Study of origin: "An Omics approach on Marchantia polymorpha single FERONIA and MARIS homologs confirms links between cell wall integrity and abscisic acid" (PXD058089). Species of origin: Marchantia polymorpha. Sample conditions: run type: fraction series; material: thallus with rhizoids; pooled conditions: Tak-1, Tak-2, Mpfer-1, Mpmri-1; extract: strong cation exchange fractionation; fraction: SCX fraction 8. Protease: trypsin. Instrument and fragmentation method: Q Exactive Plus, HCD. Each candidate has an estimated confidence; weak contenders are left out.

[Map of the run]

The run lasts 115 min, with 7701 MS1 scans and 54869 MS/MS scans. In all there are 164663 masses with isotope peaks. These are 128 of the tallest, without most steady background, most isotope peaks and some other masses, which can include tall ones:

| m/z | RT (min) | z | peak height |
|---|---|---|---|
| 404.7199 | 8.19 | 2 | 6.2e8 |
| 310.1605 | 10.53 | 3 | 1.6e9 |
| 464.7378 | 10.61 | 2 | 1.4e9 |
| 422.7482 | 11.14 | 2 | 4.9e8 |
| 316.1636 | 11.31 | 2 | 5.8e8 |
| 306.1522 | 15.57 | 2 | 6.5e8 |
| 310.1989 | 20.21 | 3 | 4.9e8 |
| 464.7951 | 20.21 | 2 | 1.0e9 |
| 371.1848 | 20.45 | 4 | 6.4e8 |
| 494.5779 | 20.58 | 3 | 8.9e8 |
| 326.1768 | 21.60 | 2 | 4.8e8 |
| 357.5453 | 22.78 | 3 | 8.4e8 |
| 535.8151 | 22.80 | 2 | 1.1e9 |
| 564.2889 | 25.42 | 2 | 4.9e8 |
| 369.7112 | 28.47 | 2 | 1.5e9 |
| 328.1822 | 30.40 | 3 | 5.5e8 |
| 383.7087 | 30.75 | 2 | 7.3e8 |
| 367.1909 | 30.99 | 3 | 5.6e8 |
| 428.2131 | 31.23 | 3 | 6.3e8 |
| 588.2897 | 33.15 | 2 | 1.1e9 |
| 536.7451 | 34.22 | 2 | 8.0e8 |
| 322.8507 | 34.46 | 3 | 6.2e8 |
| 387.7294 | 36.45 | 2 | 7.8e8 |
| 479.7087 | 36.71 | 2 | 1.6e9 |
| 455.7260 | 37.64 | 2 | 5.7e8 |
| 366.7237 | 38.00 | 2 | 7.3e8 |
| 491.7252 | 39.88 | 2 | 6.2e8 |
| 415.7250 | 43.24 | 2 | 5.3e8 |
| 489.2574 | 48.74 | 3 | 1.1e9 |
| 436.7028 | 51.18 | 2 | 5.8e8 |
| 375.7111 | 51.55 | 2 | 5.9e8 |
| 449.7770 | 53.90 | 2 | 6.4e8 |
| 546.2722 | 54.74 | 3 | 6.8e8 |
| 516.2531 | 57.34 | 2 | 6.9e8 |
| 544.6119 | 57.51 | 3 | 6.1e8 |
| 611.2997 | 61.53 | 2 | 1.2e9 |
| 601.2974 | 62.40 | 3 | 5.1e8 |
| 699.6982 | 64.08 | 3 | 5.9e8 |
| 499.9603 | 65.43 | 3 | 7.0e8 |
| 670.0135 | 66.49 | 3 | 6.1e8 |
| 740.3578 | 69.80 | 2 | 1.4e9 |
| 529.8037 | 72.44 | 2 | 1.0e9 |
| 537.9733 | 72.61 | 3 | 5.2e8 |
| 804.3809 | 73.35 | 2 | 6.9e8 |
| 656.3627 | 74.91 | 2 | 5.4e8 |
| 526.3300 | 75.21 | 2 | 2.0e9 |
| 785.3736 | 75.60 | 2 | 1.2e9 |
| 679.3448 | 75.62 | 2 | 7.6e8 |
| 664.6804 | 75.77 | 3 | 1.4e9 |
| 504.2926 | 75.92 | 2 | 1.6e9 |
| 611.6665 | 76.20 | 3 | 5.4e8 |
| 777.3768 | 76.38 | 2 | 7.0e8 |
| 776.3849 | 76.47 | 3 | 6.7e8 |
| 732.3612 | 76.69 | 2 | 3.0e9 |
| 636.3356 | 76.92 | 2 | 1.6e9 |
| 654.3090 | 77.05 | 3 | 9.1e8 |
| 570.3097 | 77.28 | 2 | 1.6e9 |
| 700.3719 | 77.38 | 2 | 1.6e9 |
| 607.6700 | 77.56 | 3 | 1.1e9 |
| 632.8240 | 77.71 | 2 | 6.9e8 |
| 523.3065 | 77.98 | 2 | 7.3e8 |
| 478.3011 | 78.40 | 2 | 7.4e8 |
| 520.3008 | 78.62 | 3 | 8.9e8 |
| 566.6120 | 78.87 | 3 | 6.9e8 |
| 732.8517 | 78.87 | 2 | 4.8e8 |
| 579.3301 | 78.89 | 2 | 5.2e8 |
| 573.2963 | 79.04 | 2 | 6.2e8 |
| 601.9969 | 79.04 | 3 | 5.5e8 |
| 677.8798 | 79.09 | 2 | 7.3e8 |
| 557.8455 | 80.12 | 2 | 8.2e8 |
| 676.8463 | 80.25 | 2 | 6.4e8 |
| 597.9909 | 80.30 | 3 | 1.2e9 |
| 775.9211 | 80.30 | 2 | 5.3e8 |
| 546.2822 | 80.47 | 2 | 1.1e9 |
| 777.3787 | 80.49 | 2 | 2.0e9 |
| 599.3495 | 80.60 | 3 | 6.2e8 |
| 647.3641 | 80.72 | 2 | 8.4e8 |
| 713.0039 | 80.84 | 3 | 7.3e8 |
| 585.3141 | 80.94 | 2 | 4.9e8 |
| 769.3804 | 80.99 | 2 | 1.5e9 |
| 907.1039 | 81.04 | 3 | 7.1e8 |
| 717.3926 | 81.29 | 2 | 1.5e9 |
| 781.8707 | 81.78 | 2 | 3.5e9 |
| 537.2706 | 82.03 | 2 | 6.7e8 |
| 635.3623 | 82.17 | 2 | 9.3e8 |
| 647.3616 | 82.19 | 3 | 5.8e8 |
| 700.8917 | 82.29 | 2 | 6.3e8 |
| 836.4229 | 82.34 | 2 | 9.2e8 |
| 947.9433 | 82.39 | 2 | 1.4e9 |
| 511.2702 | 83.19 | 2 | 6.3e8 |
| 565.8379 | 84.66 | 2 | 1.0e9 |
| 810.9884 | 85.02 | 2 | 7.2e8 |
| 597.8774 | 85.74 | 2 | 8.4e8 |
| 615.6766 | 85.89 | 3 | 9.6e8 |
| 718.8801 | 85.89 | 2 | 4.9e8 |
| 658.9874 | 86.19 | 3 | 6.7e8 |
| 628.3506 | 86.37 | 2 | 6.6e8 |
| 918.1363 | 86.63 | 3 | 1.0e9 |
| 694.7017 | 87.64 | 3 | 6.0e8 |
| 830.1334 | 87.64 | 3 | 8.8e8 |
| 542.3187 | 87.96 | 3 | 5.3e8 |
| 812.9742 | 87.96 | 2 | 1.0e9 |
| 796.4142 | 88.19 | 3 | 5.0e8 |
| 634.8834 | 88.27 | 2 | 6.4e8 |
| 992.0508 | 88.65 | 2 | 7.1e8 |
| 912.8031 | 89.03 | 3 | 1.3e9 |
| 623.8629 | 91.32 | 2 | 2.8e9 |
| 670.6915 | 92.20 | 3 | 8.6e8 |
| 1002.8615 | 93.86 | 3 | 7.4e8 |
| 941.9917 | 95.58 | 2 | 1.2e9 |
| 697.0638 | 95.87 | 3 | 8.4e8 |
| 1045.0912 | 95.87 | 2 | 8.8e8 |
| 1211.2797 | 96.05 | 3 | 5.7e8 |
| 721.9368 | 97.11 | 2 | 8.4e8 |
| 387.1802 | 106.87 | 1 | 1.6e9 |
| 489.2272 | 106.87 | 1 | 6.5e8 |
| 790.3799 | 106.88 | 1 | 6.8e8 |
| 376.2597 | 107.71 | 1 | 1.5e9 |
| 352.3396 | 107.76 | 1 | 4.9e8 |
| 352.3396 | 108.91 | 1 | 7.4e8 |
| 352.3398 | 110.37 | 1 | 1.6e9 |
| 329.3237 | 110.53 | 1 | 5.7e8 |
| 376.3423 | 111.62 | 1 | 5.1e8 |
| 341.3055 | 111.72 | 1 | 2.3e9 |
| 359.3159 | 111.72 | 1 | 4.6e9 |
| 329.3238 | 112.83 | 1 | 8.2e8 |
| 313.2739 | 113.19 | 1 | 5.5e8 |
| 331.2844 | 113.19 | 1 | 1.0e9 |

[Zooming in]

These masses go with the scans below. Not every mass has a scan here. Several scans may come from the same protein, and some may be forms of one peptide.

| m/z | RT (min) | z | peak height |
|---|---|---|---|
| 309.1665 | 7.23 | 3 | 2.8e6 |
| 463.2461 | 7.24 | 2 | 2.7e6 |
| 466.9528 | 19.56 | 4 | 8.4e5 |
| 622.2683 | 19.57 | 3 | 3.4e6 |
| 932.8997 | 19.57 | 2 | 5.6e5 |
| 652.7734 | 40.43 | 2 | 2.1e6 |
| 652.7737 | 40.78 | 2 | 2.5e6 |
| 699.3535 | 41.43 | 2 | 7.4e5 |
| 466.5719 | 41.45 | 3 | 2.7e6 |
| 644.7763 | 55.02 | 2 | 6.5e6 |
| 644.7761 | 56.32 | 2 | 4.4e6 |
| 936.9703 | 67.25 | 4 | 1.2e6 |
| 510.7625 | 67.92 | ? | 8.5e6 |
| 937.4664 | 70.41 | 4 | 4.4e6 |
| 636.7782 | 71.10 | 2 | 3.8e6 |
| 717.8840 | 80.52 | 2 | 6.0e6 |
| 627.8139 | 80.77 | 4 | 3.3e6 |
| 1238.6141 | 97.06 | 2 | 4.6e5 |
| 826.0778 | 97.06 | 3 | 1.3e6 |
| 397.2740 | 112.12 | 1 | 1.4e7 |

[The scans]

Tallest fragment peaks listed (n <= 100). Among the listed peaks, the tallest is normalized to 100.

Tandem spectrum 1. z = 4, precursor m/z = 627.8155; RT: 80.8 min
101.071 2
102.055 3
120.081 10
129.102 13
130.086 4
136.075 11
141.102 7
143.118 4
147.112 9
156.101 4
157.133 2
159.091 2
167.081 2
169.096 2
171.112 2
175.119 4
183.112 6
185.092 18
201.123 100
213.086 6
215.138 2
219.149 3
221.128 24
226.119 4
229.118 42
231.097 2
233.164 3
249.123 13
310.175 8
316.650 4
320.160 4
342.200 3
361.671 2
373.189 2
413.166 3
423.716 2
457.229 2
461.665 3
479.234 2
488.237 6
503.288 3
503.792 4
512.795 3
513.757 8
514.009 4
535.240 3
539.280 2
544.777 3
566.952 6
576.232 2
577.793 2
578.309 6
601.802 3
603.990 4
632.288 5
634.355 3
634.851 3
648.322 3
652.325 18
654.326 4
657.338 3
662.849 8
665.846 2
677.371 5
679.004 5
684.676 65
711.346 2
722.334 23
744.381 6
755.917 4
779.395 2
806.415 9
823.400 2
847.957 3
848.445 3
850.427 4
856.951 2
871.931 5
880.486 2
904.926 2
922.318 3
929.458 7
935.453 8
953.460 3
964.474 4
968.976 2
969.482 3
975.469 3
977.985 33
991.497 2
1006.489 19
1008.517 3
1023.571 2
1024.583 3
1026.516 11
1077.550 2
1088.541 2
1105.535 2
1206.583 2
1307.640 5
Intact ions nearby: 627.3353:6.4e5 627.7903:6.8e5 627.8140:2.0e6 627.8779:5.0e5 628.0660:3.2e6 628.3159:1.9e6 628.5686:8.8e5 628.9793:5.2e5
Peptide call: DIIDPPGGWHITELNKPGEEYK
Posterior probability: 0.99
Source protein: COBRA C-terminal domain-containing protein (Mp_1g17600, A0AAF6AR95)
Peak assignments:
147.112  y1
310.175  y2
722.334  y6
361.671  y6^2+
850.427  y7
964.474  y8
1077.550  y9
539.280  y9^2+
1307.640  y11
654.326  y11^2+
779.395  y13^2+
929.458  y16^2+
977.985  y17^2+
652.325  y17^3+
1026.516  y18^2+
684.676  y18^3+
229.118  b2
342.200  b3
457.229  b4
129.102  y1-H2O
130.086  y1-NH3
968.976  y17-H2O^2+
201.123  a2
185.092  internal-DP-CO
213.086  internal-DP
215.138  internal-IT
231.097  internal-TE
413.166  internal-PGEE
535.240  internal-PGGWH
576.232  internal-PGEEY
632.288  internal-PPGGWH
648.322  internal-PGGWHI
102.055  imm(E)
136.075  imm(Y)
159.091  imm(W)
969.482  y17-H2O^2+ M+1

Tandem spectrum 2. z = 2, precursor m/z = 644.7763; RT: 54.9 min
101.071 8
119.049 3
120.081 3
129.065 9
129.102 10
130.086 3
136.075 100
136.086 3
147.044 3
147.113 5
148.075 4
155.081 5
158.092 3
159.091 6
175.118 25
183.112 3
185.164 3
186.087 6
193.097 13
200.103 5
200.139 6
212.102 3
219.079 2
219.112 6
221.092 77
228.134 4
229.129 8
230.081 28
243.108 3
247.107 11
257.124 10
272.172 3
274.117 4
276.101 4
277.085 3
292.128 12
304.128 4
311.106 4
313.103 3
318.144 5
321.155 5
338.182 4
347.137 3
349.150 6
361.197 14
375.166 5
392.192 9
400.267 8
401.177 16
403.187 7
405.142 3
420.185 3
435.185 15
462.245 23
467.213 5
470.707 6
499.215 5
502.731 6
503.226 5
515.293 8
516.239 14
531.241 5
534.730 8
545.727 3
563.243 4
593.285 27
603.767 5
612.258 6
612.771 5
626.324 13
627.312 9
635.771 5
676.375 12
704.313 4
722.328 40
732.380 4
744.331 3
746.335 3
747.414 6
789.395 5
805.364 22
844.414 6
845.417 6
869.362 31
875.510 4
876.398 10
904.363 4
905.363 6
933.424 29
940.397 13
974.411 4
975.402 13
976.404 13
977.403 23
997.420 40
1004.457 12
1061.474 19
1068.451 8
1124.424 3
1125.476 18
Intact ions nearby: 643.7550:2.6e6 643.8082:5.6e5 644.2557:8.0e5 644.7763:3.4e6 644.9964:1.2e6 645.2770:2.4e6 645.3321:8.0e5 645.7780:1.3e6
Peptide call: YGAGAM[Oxidation]EMTWR
Posterior probability: 0.99
Source protein: NADP-dependent oxidoreductase domain-containing protein (AXG93_4905s1160, A0A176VKX2)
Peak assignments:
175.118  y1
361.197  y2
462.245  y3
593.285  y4
722.328  y5
869.362  y6
435.185  y6^2+
940.397  y7
470.707  y7^2+
997.420  y8
499.215  y8^2+
1068.451  y9
534.730  y9^2+
1125.476  y10
563.243  y10^2+
221.092  b2
292.128  b3
349.150  b4
420.185  b5
158.092  y1-NH3
704.313  y5-H2O
805.364  y6-CH4SO
403.187  y6-CH4SO^2+
876.398  y7-CH4SO
933.424  y8-CH4SO
467.213  y8-CH4SO^2+
1004.457  y9-CH4SO
502.731  y9-CH4SO^2+
1061.474  y10-CH4SO
531.241  y10-CH4SO^2+
274.117  b3-H2O
503.226  b6-CH4SO
193.097  a2
321.155  a4
392.192  a5
612.771  p-CH4SO^2+
635.771  p-H2O^2+
101.071  internal-GA-CO
129.065  internal-GA
186.087  internal-GAG
200.103  internal-AGA
219.079  internal-AM[Oxidation]
257.124  internal-GAGA
276.101  internal-GAM[Oxidation]
277.085  internal-M[Oxidation]E
347.137  internal-AGAM[Oxidation]
405.142  internal-GAM[Oxidation]E
136.075  imm(Y)
159.091  imm(W)

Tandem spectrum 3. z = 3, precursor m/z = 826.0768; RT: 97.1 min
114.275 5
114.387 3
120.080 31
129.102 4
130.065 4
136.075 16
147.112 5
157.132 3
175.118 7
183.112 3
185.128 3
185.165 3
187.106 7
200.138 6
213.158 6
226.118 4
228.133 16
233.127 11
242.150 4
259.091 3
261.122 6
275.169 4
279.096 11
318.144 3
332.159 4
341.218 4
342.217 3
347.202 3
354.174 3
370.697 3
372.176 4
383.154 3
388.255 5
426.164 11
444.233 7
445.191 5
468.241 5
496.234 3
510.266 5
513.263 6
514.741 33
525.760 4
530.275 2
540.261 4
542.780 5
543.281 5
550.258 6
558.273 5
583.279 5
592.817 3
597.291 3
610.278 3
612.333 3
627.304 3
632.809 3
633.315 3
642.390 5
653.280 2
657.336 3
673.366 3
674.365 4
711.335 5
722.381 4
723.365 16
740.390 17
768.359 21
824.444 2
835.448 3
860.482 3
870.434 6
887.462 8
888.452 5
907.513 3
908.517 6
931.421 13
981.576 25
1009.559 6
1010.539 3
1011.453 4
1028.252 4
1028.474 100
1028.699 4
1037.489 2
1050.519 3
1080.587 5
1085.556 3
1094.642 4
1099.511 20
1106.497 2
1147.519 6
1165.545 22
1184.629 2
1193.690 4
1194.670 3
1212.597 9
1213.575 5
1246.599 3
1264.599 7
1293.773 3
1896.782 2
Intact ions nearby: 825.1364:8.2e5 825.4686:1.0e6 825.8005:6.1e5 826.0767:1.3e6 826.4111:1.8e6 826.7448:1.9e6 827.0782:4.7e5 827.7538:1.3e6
Peptide call: QVGDINIFYDVLAPYGNSYTAR
Posterior probability: 0.99
Source protein: COBRA C-terminal domain-containing protein (Mp_1g17600, A0AAF6AR95)
Peak assignments:
175.118  y1
347.202  y3
510.266  y4
597.291  y5
711.335  y6
768.359  y7
931.421  y8
1028.474  y9
514.741  y9^2+
1099.511  y10
550.258  y10^2+
1212.597  y11
228.133  b2
513.263  b5
627.304  b6
740.390  b7
887.462  b8
1050.519  b9
1165.545  b10
1011.453  y9-NH3
383.154  b4-NH3
496.234  b5-NH3
610.278  b6-NH3
722.381  b7-H2O
723.365  b7-NH3
870.434  b8-NH3
1246.599  b11-H2O
200.138  a2
157.132  internal-LA-CO
185.128  internal-LA
185.165  internal-VL-CO
213.158  internal-VL
233.127  internal-PY-CO
261.122  internal-PY
279.096  internal-YD
318.144  internal-PYG
332.159  internal-APY
341.218  internal-INI
426.164  internal-FYD
120.080  imm(F)
136.075  imm(Y)

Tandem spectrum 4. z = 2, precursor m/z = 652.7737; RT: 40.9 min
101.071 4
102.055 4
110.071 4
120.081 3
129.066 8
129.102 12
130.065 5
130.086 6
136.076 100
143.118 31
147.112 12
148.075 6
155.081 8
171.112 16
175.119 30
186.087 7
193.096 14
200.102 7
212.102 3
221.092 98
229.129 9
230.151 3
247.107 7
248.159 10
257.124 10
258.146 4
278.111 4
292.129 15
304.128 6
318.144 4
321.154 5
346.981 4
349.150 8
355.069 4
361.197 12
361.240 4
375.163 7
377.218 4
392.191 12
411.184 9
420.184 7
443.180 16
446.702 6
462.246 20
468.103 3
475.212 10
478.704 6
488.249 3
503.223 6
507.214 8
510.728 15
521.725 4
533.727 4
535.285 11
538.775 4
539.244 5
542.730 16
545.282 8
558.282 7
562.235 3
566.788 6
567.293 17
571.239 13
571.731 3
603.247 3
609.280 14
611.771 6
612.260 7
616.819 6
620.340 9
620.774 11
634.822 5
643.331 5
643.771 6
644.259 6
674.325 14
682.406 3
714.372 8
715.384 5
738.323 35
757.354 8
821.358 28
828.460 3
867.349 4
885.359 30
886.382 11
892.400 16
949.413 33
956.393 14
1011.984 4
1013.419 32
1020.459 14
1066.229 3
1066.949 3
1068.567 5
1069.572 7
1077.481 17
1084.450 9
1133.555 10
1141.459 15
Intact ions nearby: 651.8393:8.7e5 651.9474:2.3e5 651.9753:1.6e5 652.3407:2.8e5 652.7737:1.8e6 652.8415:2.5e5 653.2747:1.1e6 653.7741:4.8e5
Compared with scan 2, this peptide measures about 15.99 Da heavier. Shared peaks include scan 2's b2, b3, b4, b5, y1, y2 and y3. Moved by the same mass, divided by the ion's charge: that scan's y4 to 609.280, y5 to 738.323, y6 to 885.359, y6^2+ to 443.180, y7 to 956.393.
Peptide call: YGAGAM[Oxidation]EM[Oxidation]TWR
Posterior probability: 0.99
Source protein: NADP-dependent oxidoreductase domain-containing protein (AXG93_4905s1160, A0A176VKX2)
Peak assignments:
175.119  y1
361.197  y2
462.246  y3
609.280  y4
738.323  y5
885.359  y6
443.180  y6^2+
956.393  y7
478.704  y7^2+
1013.419  y8
507.214  y8^2+
1084.450  y9
542.730  y9^2+
1141.459  y10
571.239  y10^2+
221.092  b2
292.129  b3
349.150  b4
420.184  b5
545.282  y4-CH4SO
674.325  y5-CH4SO
821.358  y6-CH4SO
867.349  y6-H2O
411.184  y6-CH4SO^2+
892.400  y7-CH4SO
446.702  y7-CH4SO^2+
949.413  y8-CH4SO
475.212  y8-CH4SO^2+
1020.459  y9-CH4SO
510.728  y9-CH4SO^2+
533.727  y9-H2O^2+
1077.481  y10-CH4SO
539.244  y10-CH4SO^2+
562.235  y10-H2O^2+
503.223  b6-CH4SO
193.096  a2
321.154  a4
392.191  a5
620.774  p-CH4SO^2+
643.771  p-H2O^2+
644.259  p-NH3^2+
101.071  internal-GA-CO
129.066  internal-GA
186.087  internal-GAG
200.102  internal-AGA
257.124  internal-GAGA
102.055  imm(E)
136.076  imm(Y)

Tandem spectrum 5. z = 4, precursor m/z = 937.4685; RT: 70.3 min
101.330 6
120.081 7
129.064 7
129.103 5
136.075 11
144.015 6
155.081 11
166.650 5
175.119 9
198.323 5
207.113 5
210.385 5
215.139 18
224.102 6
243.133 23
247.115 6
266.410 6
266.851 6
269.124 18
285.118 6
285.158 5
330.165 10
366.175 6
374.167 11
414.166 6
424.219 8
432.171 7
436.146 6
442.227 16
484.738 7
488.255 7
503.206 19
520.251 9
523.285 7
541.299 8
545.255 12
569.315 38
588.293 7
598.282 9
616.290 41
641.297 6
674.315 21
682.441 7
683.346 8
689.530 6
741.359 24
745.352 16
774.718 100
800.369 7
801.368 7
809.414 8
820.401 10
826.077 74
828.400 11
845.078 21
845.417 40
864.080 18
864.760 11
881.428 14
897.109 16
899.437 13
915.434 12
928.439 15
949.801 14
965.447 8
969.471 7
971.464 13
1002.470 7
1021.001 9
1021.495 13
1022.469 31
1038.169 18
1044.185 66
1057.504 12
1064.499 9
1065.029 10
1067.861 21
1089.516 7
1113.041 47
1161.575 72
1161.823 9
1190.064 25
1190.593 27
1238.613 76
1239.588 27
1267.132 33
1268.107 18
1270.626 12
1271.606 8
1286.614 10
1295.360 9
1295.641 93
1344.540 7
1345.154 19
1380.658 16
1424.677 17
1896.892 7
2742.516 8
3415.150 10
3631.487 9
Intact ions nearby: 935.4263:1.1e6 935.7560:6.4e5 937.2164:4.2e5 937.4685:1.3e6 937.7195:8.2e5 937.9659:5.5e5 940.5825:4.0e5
Peptide call: IESSQAPSVSAVGGPGPPSVALRPATGGESSSSGN[Deamidated]GVHTR via the M+1 peak
Posterior probability: 0.90
Source protein: RING-type E3 ubiquitin transferase (AXG93_3943s1300, A0A176WCU7)
Peak assignments:
175.119  y1
207.113  y3^2+
569.315  y5
285.158  y5^2+
741.359  y7
828.400  y8
915.434  y9
1002.470  y10
801.368  y17^2+
971.464  y20^2+
1021.001  y21^2+
1113.041  y23^2+
1161.575  y24^2+
774.718  y24^3+
1190.064  y25^2+
1238.613  y26^2+
826.077  y26^3+
1267.132  y27^2+
845.078  y27^3+
1295.641  y28^2+
864.080  y28^3+
1345.154  y29^2+
897.109  y29^3+
949.801  y31^3+
1044.185  y34^3+
1067.861  y35^3+
243.133  b2
330.165  b3
545.255  b5
616.290  b6
800.369  b8
899.437  b9
1057.504  b11
1270.626  b14
1424.677  b16
1286.614  y28-H2O^2+
598.282  b6-H2O
881.428  b9-H2O
969.471  b10-NH3
215.139  a2
588.293  a6
155.081  internal-GP
269.124  internal-GGPG
374.167  internal-SSQA
432.171  internal-ESSQ
442.227  internal-PSVSA
541.299  internal-PSVSAV
845.417  y27^3+ M+1
1021.495  y21^2+ M+1

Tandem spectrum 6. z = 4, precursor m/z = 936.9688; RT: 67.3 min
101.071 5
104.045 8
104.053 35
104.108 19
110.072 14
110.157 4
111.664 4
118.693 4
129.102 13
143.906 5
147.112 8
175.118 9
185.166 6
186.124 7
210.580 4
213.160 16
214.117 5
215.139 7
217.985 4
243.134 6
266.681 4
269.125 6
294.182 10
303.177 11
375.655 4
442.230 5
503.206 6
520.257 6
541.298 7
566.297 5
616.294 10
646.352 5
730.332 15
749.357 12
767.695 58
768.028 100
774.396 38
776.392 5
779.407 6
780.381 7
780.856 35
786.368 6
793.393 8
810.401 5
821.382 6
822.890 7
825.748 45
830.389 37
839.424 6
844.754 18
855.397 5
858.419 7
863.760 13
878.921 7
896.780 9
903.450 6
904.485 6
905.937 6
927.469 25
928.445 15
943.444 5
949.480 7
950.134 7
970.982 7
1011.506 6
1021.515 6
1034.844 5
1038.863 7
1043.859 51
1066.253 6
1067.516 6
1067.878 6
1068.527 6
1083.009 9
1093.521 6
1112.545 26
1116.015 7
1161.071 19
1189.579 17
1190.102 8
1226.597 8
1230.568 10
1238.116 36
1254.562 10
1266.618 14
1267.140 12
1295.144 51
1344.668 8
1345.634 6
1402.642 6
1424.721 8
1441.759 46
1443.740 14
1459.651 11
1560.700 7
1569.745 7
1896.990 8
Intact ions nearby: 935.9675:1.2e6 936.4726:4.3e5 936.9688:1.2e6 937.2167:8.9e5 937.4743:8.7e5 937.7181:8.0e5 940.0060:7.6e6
Peptide call: IESSQAPSVSAVGGPGPPSVALRPATGGESSSSGNGVHTR
Posterior probability: 0.90
Source protein: RING-type E3 ubiquitin transferase (AXG93_3943s1300, A0A176WCU7)
Peak assignments:
175.118  y1
878.921  y18^2+
970.982  y20^2+
1112.545  y23^2+
1161.071  y24^2+
774.396  y24^3+
1189.579  y25^2+
793.393  y25^3+
1238.116  y26^2+
825.748  y26^3+
1266.618  y27^2+
844.754  y27^3+
1295.144  y28^2+
863.760  y28^3+
1344.668  y29^2+
896.780  y29^3+
949.480  y31^3+
1011.506  y33^3+
1043.859  y34^3+
243.134  b2
616.294  b6
1424.721  b16
810.401  y8-NH3
215.139  a2
214.117  internal-VGG
269.125  internal-GGPG
442.230  internal-PSVSA
541.298  internal-PSVSAV
101.071  imm(Q)
110.072  imm(H)

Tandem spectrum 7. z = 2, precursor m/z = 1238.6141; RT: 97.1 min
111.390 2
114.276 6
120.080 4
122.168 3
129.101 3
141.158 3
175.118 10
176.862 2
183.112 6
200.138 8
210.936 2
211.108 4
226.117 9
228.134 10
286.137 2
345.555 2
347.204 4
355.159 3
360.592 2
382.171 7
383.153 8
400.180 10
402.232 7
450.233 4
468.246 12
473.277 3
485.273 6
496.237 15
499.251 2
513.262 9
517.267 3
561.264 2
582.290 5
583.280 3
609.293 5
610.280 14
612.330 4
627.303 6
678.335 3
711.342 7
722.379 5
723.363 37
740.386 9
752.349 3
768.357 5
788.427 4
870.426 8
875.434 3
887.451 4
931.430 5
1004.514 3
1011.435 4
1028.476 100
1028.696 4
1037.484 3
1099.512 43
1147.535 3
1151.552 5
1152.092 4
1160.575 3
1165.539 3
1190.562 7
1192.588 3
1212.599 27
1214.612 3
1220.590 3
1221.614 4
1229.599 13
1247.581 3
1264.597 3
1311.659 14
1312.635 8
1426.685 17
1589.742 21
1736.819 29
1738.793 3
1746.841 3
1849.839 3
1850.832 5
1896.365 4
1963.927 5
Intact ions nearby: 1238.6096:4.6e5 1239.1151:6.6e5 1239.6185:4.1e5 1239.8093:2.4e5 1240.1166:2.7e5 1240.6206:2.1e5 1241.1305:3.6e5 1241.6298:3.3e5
Same neutral mass as scan 3, in a different charge state and at about the same time. Recurring here: scan 3's y1, y3, y6, y7, y8, y9, y10 and y11.
Peptide call: QVGDINIFYDVLAPYGNSYTAR
Posterior probability: 0.99
Source protein: COBRA C-terminal domain-containing protein (Mp_1g17600, A0AAF6AR95)
Peak assignments:
175.118  y1
347.204  y3
711.342  y6
768.357  y7
931.430  y8
1028.476  y9
1099.512  y10
1212.599  y11
1311.659  y12
1426.685  y13
1589.742  y14
1736.819  y15
1963.927  y17
228.134  b2
400.180  b4
513.262  b5
627.303  b6
740.386  b7
887.451  b8
1165.539  b10
1264.597  b11
1011.435  y9-NH3
211.108  b2-NH3
382.171  b4-H2O
383.153  b4-NH3
496.237  b5-NH3
609.293  b6-H2O
610.280  b6-NH3
722.379  b7-H2O
723.363  b7-NH3
870.426  b8-NH3
1147.535  b10-H2O
1247.581  b11-NH3
200.138  a2
1229.599  p-H2O^2+
286.137  internal-GDI
120.080  imm(F)

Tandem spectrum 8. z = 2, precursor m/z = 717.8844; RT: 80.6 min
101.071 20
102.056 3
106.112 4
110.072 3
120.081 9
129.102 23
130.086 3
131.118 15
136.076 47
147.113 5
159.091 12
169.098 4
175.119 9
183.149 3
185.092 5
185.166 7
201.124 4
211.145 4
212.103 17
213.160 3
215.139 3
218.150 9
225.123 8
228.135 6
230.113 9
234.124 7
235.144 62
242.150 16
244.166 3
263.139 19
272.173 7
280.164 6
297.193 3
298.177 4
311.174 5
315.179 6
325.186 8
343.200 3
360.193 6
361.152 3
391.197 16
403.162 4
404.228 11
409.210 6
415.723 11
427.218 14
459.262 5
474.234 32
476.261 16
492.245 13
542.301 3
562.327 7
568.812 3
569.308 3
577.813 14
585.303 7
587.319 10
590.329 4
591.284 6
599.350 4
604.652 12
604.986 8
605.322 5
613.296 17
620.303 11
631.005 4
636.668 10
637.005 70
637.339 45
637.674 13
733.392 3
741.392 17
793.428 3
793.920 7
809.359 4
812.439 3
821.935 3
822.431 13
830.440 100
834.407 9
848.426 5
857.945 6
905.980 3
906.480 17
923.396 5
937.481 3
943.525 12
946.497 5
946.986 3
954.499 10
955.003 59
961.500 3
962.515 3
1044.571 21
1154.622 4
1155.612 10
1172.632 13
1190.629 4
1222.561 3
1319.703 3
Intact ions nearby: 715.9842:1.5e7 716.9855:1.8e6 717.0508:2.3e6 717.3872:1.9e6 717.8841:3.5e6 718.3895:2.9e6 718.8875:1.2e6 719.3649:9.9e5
Peptide call: YVQTIPLSEWKA
Posterior probability: 0.99
Source protein: NADP-dependent oxidoreductase domain-containing protein (AXG93_4905s1160, A0A176VKX2)
Peak assignments:
218.150  y2
404.228  y3
620.303  y5
733.392  y6
830.440  y7
415.723  y7^2+
943.525  y8
1044.571  y9
1172.632  y10
263.139  b2
391.197  b3
492.245  b4
201.124  y2-NH3
1154.622  y10-H2O
1155.612  y10-NH3
577.813  y10-H2O^2+
474.234  b4-H2O
587.319  b5-H2O
235.144  a2
280.164  internal-PLS-H2O
298.177  internal-PLS
325.186  internal-QTI-H2O
343.200  internal-QTI
403.162  internal-SEW
427.218  internal-PLSE
613.296  internal-PLSEW
741.392  internal-PLSEWK
101.071  imm(Q)
102.056  imm(E)
136.076  imm(Y)
159.091  imm(W)

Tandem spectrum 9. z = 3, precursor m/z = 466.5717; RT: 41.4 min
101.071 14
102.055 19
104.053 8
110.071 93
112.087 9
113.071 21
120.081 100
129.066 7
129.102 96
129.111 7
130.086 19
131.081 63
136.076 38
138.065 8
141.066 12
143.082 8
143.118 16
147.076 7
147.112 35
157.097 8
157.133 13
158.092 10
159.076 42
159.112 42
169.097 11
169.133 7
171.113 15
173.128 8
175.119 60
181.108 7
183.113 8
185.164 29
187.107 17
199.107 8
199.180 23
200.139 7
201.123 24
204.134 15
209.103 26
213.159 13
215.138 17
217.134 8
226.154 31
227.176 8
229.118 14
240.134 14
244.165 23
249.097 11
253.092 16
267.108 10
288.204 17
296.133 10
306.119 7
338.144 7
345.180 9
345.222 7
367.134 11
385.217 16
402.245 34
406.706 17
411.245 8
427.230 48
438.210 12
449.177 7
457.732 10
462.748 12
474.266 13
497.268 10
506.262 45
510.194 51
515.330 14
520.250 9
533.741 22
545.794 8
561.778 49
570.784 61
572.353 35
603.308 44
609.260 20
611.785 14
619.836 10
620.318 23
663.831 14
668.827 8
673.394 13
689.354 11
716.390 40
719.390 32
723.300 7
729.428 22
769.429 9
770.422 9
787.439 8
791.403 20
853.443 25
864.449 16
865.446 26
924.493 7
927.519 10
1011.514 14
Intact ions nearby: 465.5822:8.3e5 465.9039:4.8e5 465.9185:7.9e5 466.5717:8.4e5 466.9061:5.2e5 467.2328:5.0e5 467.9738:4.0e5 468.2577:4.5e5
Peptide call: ASVESAHLEEAVR
Posterior probability: 0.99
Source protein: RING-type E3 ubiquitin transferase (AXG93_3943s1300, A0A176WCU7)
Peak assignments:
175.119  y1
345.222  y3
474.266  y4
603.308  y5
716.390  y6
853.443  y7
427.230  y7^2+
924.493  y8
462.748  y8^2+
1011.514  y9
506.262  y9^2+
570.784  y10^2+
620.318  y11^2+
663.831  y12^2+
159.076  b2
158.092  y1-NH3
561.778  y10-H2O^2+
141.066  b2-H2O
240.134  b3-H2O
131.081  a2
296.133  internal-SAH
102.055  imm(E)
110.071  imm(H)
112.087  imm(R-NH3)
129.111  imm(R)

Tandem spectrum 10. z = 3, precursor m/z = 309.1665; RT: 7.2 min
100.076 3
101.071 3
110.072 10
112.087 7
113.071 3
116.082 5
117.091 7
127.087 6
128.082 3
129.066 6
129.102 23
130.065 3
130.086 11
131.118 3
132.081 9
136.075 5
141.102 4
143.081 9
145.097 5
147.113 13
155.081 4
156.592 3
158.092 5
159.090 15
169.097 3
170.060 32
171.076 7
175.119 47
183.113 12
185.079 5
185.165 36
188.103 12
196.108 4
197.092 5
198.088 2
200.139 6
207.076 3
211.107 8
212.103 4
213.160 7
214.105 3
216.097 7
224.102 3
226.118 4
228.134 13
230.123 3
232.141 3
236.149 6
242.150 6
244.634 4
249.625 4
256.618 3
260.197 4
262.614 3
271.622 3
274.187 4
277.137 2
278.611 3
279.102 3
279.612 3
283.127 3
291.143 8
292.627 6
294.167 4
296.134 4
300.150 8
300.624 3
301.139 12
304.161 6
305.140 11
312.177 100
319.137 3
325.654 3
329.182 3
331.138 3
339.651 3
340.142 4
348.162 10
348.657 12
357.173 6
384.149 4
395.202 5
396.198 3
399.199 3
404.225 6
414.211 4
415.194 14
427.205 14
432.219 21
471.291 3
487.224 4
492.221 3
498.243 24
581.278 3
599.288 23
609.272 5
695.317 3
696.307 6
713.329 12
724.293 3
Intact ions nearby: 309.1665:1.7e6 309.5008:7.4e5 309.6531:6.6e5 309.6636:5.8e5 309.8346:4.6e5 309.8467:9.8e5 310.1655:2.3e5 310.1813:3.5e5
Peptide call: VLNTADHR
Posterior probability: 0.99
Source protein: RING-type E3 ubiquitin transferase (AXG93_3943s1300, A0A176WCU7)
Peak assignments:
175.119  y1
312.177  y2
156.592  y2^2+
427.205  y3
214.105  y3^2+
498.243  y4
249.625  y4^2+
599.288  y5
300.150  y5^2+
713.329  y6
357.173  y6^2+
213.160  b2
158.092  y1-NH3
294.167  y2-H2O
581.278  y5-H2O
291.143  y5-H2O^2+
695.317  y6-H2O
696.307  y6-NH3
348.162  y6-H2O^2+
348.657  y6-NH3^2+
185.165  a2
188.103  internal-NT-CO
198.088  internal-NT-H2O
200.139  internal-LN-CO
216.097  internal-NT
228.134  internal-LN
329.182  internal-LNT
110.072  imm(H)
112.087  imm(R-NH3)

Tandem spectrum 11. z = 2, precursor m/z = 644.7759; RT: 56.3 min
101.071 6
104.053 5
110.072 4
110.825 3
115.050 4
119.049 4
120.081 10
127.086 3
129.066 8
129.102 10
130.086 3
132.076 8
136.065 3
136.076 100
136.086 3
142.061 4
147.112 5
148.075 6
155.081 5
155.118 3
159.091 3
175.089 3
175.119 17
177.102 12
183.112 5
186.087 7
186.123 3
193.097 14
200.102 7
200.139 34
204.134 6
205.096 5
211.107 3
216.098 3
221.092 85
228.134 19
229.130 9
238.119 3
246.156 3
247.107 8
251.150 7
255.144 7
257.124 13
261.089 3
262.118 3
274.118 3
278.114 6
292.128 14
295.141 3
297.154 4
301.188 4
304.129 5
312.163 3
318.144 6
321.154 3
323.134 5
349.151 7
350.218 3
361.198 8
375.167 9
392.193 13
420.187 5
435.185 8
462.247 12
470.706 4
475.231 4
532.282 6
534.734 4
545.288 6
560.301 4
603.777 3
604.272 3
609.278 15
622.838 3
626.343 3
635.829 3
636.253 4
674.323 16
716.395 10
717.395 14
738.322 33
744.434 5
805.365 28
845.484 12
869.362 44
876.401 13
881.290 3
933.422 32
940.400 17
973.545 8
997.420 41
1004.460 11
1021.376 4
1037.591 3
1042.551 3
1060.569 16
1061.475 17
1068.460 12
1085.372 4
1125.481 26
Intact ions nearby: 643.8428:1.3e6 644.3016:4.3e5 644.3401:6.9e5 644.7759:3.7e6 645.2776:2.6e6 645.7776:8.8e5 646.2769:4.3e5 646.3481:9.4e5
Same precursor as scan 2. A modification may sit on another residue here, which would move the fragments between the two sites. The peaks in common include scan 2's y6, y6^2+, y7, y7^2+, y8, y9, y9^2+ and y10.
Peptide call: YGAGAMEM[Oxidation]TWR
Posterior probability: 0.99
Source protein: NADP-dependent oxidoreductase domain-containing protein (AXG93_4905s1160, A0A176VKX2)
Peak assignments:
175.119  y1
361.198  y2
462.247  y3
609.278  y4
738.322  y5
869.362  y6
435.185  y6^2+
940.400  y7
470.706  y7^2+
997.420  y8
1068.460  y9
534.734  y9^2+
1125.481  y10
221.092  b2
292.128  b3
349.151  b4
420.187  b5
674.323  y5-CH4SO
805.365  y6-CH4SO
876.401  y7-CH4SO
933.422  y8-CH4SO
1004.460  y9-CH4SO
1061.475  y10-CH4SO
274.118  b3-H2O
193.097  a2
321.154  a4
392.193  a5
101.071  internal-GA-CO
129.066  internal-GA
186.087  internal-GAG
200.102  internal-AGA
257.124  internal-GAGA
261.089  internal-ME
104.053  imm(M)
136.076  imm(Y)
159.091  imm(W)

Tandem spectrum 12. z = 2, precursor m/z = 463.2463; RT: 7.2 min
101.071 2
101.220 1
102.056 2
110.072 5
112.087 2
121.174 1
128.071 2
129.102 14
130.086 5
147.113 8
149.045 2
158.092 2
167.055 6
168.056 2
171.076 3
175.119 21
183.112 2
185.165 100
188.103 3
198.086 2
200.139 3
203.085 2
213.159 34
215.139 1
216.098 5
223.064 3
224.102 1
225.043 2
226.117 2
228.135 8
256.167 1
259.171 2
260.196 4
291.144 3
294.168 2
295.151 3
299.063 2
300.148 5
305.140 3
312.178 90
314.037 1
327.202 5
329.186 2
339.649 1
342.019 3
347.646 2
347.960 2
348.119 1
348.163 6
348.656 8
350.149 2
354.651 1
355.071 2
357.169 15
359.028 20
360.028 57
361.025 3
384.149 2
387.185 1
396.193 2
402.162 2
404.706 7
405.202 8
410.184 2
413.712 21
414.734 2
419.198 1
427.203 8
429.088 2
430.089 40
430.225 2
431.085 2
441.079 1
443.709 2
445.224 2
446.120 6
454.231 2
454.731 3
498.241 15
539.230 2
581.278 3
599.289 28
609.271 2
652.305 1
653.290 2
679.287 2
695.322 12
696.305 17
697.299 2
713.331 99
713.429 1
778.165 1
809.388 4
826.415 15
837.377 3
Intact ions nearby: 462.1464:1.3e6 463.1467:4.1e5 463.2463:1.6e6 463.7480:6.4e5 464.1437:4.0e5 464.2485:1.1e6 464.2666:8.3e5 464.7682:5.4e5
Same neutral mass as scan 10, at another charge and at about the same time. Recurring here: that scan's y1, y2, y3, y4, y5, y5^2+, y6 and y6^2+.
Peptide call: VLNTADHR
Posterior probability: 0.99
Source protein: RING-type E3 ubiquitin transferase (AXG93_3943s1300, A0A176WCU7)
Peak assignments:
175.119  y1
312.178  y2
427.203  y3
498.241  y4
599.289  y5
300.148  y5^2+
713.331  y6
357.169  y6^2+
826.415  y7
413.712  y7^2+
213.159  b2
327.202  b3
158.092  y1-NH3
294.168  y2-H2O
295.151  y2-NH3
581.278  y5-H2O
291.144  y5-H2O^2+
695.322  y6-H2O
696.305  y6-NH3
348.163  y6-H2O^2+
348.656  y6-NH3^2+
809.388  y7-NH3
404.706  y7-H2O^2+
405.202  y7-NH3^2+
185.165  a2
454.731  p-NH3^2+
188.103  internal-NT-CO
198.086  internal-NT-H2O
200.139  internal-LN-CO
216.098  internal-NT
228.135  internal-LN
402.162  internal-NTAD
110.072  imm(H)
112.087  imm(R-NH3)

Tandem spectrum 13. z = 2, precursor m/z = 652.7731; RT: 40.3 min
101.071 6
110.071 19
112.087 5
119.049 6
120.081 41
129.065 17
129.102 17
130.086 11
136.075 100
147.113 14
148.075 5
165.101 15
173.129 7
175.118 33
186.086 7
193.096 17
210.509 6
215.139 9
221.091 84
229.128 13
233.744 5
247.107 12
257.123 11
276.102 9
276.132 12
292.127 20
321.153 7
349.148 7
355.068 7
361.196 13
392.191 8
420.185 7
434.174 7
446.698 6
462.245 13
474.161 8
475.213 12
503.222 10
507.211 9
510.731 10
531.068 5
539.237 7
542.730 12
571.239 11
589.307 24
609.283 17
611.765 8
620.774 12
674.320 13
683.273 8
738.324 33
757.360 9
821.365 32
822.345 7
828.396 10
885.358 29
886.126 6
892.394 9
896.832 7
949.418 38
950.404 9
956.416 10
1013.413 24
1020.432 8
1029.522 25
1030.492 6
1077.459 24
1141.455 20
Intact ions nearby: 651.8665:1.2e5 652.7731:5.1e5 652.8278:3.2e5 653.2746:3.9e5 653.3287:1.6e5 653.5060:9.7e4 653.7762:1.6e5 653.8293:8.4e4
The same precursor as scan 4. Shared peaks include scan 4's y4, y5, y6, y8, y8^2+, y9^2+, y10 and y10^2+.
Peptide call: YGAGAM[Oxidation]EM[Oxidation]TWR
Posterior probability: 0.99
Source protein: NADP-dependent oxidoreductase domain-containing protein (AXG93_4905s1160, A0A176VKX2)
Peak assignments:
175.118  y1
361.196  y2
462.245  y3
609.283  y4
738.324  y5
885.358  y6
1013.413  y8
507.211  y8^2+
542.730  y9^2+
1141.455  y10
571.239  y10^2+
221.091  b2
292.127  b3
349.148  b4
420.185  b5
674.320  y5-CH4SO
434.174  y6-H2O^2+
892.394  y7-CH4SO
949.418  y8-CH4SO
475.213  y8-CH4SO^2+
510.731  y9-CH4SO^2+
539.237  y10-CH4SO^2+
503.222  b6-CH4SO
193.096  a2
321.153  a4
392.191  a5
620.774  p-CH4SO^2+
101.071  internal-GA-CO
129.065  internal-GA
186.086  internal-GAG
257.123  internal-GAGA
276.102  internal-GAM[Oxidation]
112.087  imm(R-NH3)
136.075  imm(Y)

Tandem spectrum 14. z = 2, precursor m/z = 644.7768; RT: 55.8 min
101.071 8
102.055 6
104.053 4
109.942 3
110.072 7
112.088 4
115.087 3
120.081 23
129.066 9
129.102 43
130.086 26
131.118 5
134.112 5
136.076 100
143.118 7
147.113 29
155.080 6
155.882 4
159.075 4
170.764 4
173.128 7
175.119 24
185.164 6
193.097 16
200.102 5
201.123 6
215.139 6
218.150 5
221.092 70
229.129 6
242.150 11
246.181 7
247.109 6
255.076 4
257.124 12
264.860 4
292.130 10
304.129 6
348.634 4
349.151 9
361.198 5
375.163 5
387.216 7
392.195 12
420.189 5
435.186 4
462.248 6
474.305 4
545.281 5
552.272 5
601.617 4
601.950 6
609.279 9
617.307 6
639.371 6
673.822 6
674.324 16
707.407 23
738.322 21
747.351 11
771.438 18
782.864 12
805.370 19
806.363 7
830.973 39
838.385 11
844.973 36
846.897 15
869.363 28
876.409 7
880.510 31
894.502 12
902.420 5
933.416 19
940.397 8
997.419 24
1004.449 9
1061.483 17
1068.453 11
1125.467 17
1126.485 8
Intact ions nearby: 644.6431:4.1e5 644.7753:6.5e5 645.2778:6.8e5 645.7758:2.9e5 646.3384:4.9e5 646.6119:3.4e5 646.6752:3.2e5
The same precursor as scan 2. A modification may sit on another residue here, which would move the fragments between the two sites. The peaks in common include scan 2's y2, y3, y6, y6^2+, y7, y8, y9 and y10.
Peptide call: YGAGAMEM[Oxidation]TWR
Posterior probability: 0.99
Source protein: NADP-dependent oxidoreductase domain-containing protein (AXG93_4905s1160, A0A176VKX2)
Peak assignments:
175.119  y1
361.198  y2
462.248  y3
609.279  y4
738.322  y5
869.363  y6
435.186  y6^2+
940.397  y7
997.419  y8
1068.453  y9
1125.467  y10
221.092  b2
292.130  b3
349.151  b4
420.189  b5
545.281  y4-CH4SO
674.324  y5-CH4SO
805.370  y6-CH4SO
1061.483  y10-CH4SO
193.097  a2
392.195  a5
200.102  internal-AGA
257.124  internal-GAGA
102.055  imm(E)
104.053  imm(M)
112.088  imm(R-NH3)
136.076  imm(Y)

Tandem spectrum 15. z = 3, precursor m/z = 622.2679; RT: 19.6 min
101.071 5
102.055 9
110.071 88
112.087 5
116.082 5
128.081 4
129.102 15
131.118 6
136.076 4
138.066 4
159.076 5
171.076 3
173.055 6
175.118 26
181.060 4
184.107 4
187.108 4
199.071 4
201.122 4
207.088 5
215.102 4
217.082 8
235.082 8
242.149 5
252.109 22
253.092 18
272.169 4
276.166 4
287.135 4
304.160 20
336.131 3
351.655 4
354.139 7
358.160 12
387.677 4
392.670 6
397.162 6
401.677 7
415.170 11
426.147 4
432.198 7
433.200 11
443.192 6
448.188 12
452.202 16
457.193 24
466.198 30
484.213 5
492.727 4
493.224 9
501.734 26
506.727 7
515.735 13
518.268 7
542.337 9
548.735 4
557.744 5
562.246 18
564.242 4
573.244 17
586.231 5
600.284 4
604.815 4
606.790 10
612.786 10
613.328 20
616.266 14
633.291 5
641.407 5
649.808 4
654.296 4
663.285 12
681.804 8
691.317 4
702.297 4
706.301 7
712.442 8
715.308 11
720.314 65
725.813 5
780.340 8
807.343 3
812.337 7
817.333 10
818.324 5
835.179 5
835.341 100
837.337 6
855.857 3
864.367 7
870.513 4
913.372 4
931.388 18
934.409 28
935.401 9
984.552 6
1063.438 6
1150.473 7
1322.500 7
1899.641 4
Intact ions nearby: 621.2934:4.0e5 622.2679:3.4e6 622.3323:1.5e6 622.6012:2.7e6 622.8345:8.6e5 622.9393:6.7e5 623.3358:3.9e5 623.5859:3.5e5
Peptide call: HNYKGDSEVDGTEEER
Posterior probability: 0.99
Source protein: RING-type E3 ubiquitin transferase (AXG93_3943s1300, A0A176WCU7)
Peak assignments:
175.118  y1
304.160  y2
433.200  y3
562.246  y4
663.285  y5
720.314  y6
835.341  y7
934.409  y8
1063.438  y9
1150.473  y10
725.813  y13^2+
484.213  y13^3+
807.343  y14^2+
864.367  y15^2+
252.109  b2
415.170  b3
600.284  b5
715.308  b6
358.160  b6^2+
401.677  b7^2+
931.388  b8
466.198  b8^2+
515.735  b9^2+
573.244  b10^2+
287.135  y2-NH3
702.297  y6-H2O
351.655  y6-H2O^2+
817.333  y7-H2O
818.324  y7-NH3
855.857  y15-NH3^2+
235.082  b2-NH3
397.162  b3-H2O
392.670  b7-H2O^2+
913.372  b8-H2O
457.193  b8-H2O^2+
506.727  b9-H2O^2+
564.242  b10-H2O^2+
837.337  b15-NH3^2+
616.266  p-H2O^3+
159.076  internal-GT
173.055  internal-GD
187.108  internal-VD-CO
199.071  internal-SE-H2O
215.102  internal-VD
217.082  internal-SE
102.055  imm(E)
110.071  imm(H)
112.087  imm(R-NH3)
136.076  imm(Y)
Probable co-eluting peptide: QMNSAAVAAKPR (2+), giving y2 272.169, y5 542.337, y6 641.407, y7 712.442, y9 870.513, y10 984.552

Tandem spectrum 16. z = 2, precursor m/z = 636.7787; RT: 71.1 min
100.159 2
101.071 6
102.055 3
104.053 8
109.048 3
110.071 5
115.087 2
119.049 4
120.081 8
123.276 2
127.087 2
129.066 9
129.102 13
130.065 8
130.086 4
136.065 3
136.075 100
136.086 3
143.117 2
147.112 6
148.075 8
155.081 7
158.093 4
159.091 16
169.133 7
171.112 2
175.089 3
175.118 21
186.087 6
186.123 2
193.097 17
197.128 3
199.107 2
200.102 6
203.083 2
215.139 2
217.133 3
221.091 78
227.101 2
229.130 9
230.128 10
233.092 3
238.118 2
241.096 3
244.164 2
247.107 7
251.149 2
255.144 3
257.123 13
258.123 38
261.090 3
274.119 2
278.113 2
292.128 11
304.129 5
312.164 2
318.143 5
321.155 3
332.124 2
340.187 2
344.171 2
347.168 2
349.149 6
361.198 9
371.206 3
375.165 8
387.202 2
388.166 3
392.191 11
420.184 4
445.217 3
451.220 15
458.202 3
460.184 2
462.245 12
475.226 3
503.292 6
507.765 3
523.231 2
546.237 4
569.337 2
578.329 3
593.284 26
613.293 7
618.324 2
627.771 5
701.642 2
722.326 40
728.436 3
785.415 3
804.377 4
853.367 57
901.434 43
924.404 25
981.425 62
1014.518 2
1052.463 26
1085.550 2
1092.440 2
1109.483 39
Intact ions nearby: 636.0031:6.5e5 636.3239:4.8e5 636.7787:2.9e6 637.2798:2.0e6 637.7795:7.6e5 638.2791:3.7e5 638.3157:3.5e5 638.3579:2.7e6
Relative to scan 11, this peptide measures about 15.99 Da lighter. The peaks in common include scan 11's b2, b3, b4, b5, y1, y2 and y3. Shifted by that mass: scan 11's y4 to 593.284, y5 to 722.326, y6 to 853.367, y7 to 924.404, y8 to 981.425.
Peptide call: YGAGAMEMTWR
Posterior probability: 0.99
Source protein: NADP-dependent oxidoreductase domain-containing protein (AXG93_4905s1160, A0A176VKX2)
Peak assignments:
175.118  y1
361.198  y2
462.245  y3
593.284  y4
722.326  y5
853.367  y6
924.404  y7
981.425  y8
1052.463  y9
1109.483  y10
221.091  b2
292.128  b3
349.149  b4
420.184  b5
158.093  y1-NH3
344.171  y2-NH3
445.217  y3-NH3
546.237  y10-H2O^2+
203.083  b2-H2O
274.119  b3-H2O
193.097  a2
321.155  a4
392.191  a5
627.771  p-H2O^2+
101.071  internal-GA-CO
129.066  internal-GA
186.087  internal-GAG
200.102  internal-AGA
257.123  internal-GAGA
261.090  internal-ME
332.124  internal-AME
102.055  imm(E)
104.053  imm(M)
136.075  imm(Y)
159.091  imm(W)

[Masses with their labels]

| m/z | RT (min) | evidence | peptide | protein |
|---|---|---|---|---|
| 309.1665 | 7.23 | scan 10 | VLNTADHR | RING-type E3 ubiquitin transferase (A0A176WCU7) |
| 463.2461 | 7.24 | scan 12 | VLNTADHR | RING-type E3 ubiquitin transferase (A0A176WCU7) |
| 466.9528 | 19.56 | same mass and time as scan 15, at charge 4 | HNYKGDSEVDGTEEER | RING-type E3 ubiquitin transferase (A0A176WCU7) |
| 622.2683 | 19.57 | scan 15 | HNYKGDSEVDGTEEER | RING-type E3 ubiquitin transferase (A0A176WCU7) |
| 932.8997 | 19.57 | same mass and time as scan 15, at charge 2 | HNYKGDSEVDGTEEER | RING-type E3 ubiquitin transferase (A0A176WCU7) |
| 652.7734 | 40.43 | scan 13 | YGAGAM[Oxidation]EM[Oxidation]TWR | NADP-dependent oxidoreductase domain-containing protein (A0A176VKX2) |
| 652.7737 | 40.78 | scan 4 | YGAGAM[Oxidation]EM[Oxidation]TWR | NADP-dependent oxidoreductase domain-containing protein (A0A176VKX2) |
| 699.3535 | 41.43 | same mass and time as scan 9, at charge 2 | ASVESAHLEEAVR | RING-type E3 ubiquitin transferase (A0A176WCU7) |
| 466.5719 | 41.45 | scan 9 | ASVESAHLEEAVR | RING-type E3 ubiquitin transferase (A0A176WCU7) |
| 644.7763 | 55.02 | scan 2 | YGAGAM[Oxidation]EMTWR | NADP-dependent oxidoreductase domain-containing protein (A0A176VKX2) |
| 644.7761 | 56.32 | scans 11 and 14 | YGAGAMEM[Oxidation]TWR | NADP-dependent oxidoreductase domain-containing protein (A0A176VKX2) |
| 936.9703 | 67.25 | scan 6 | IESSQAPSVSAVGGPGPPSVALRPATGGESSSSGNGVHTR | RING-type E3 ubiquitin transferase (A0A176WCU7) |
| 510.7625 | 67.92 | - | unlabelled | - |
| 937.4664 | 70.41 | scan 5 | IESSQAPSVSAVGGPGPPSVALRPATGGESSSSGN[Deamidated]GVHTR via the M+1 peak | RING-type E3 ubiquitin transferase (A0A176WCU7) |
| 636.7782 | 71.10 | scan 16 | YGAGAMEMTWR | NADP-dependent oxidoreductase domain-containing protein (A0A176VKX2) |
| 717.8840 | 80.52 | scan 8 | YVQTIPLSEWKA | NADP-dependent oxidoreductase domain-containing protein (A0A176VKX2) |
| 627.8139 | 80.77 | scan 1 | DIIDPPGGWHITELNKPGEEYK | COBRA C-terminal domain-containing protein (A0AAF6AR95) |
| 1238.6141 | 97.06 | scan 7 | QVGDINIFYDVLAPYGNSYTAR | COBRA C-terminal domain-containing protein (A0AAF6AR95) |
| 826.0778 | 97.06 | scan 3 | QVGDINIFYDVLAPYGNSYTAR | COBRA C-terminal domain-containing protein (A0AAF6AR95) |
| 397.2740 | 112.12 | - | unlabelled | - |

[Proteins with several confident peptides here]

- Scans 1, 3 and 7: 2 peptides of COBRA C-terminal domain-containing protein (Mp_1g17600, A0AAF6AR95). These scans cover residues 260-281 and 401-422 of its 708 residues.
- Scans 2, 4, 8, 11, 13, 14 and 16: 2 peptides of NADP-dependent oxidoreductase domain-containing protein (AXG93_4905s1160, A0A176VKX2). These scans cover residues 325-347 of its 347 residues.
- Scans 5, 6, 9, 10, 12 and 15: 4 peptides of RING-type E3 ubiquitin transferase (AXG93_3943s1300, A0A176WCU7). These scans cover residues 199-214, 373-385, 492-499 and 537-576 of its 982 residues.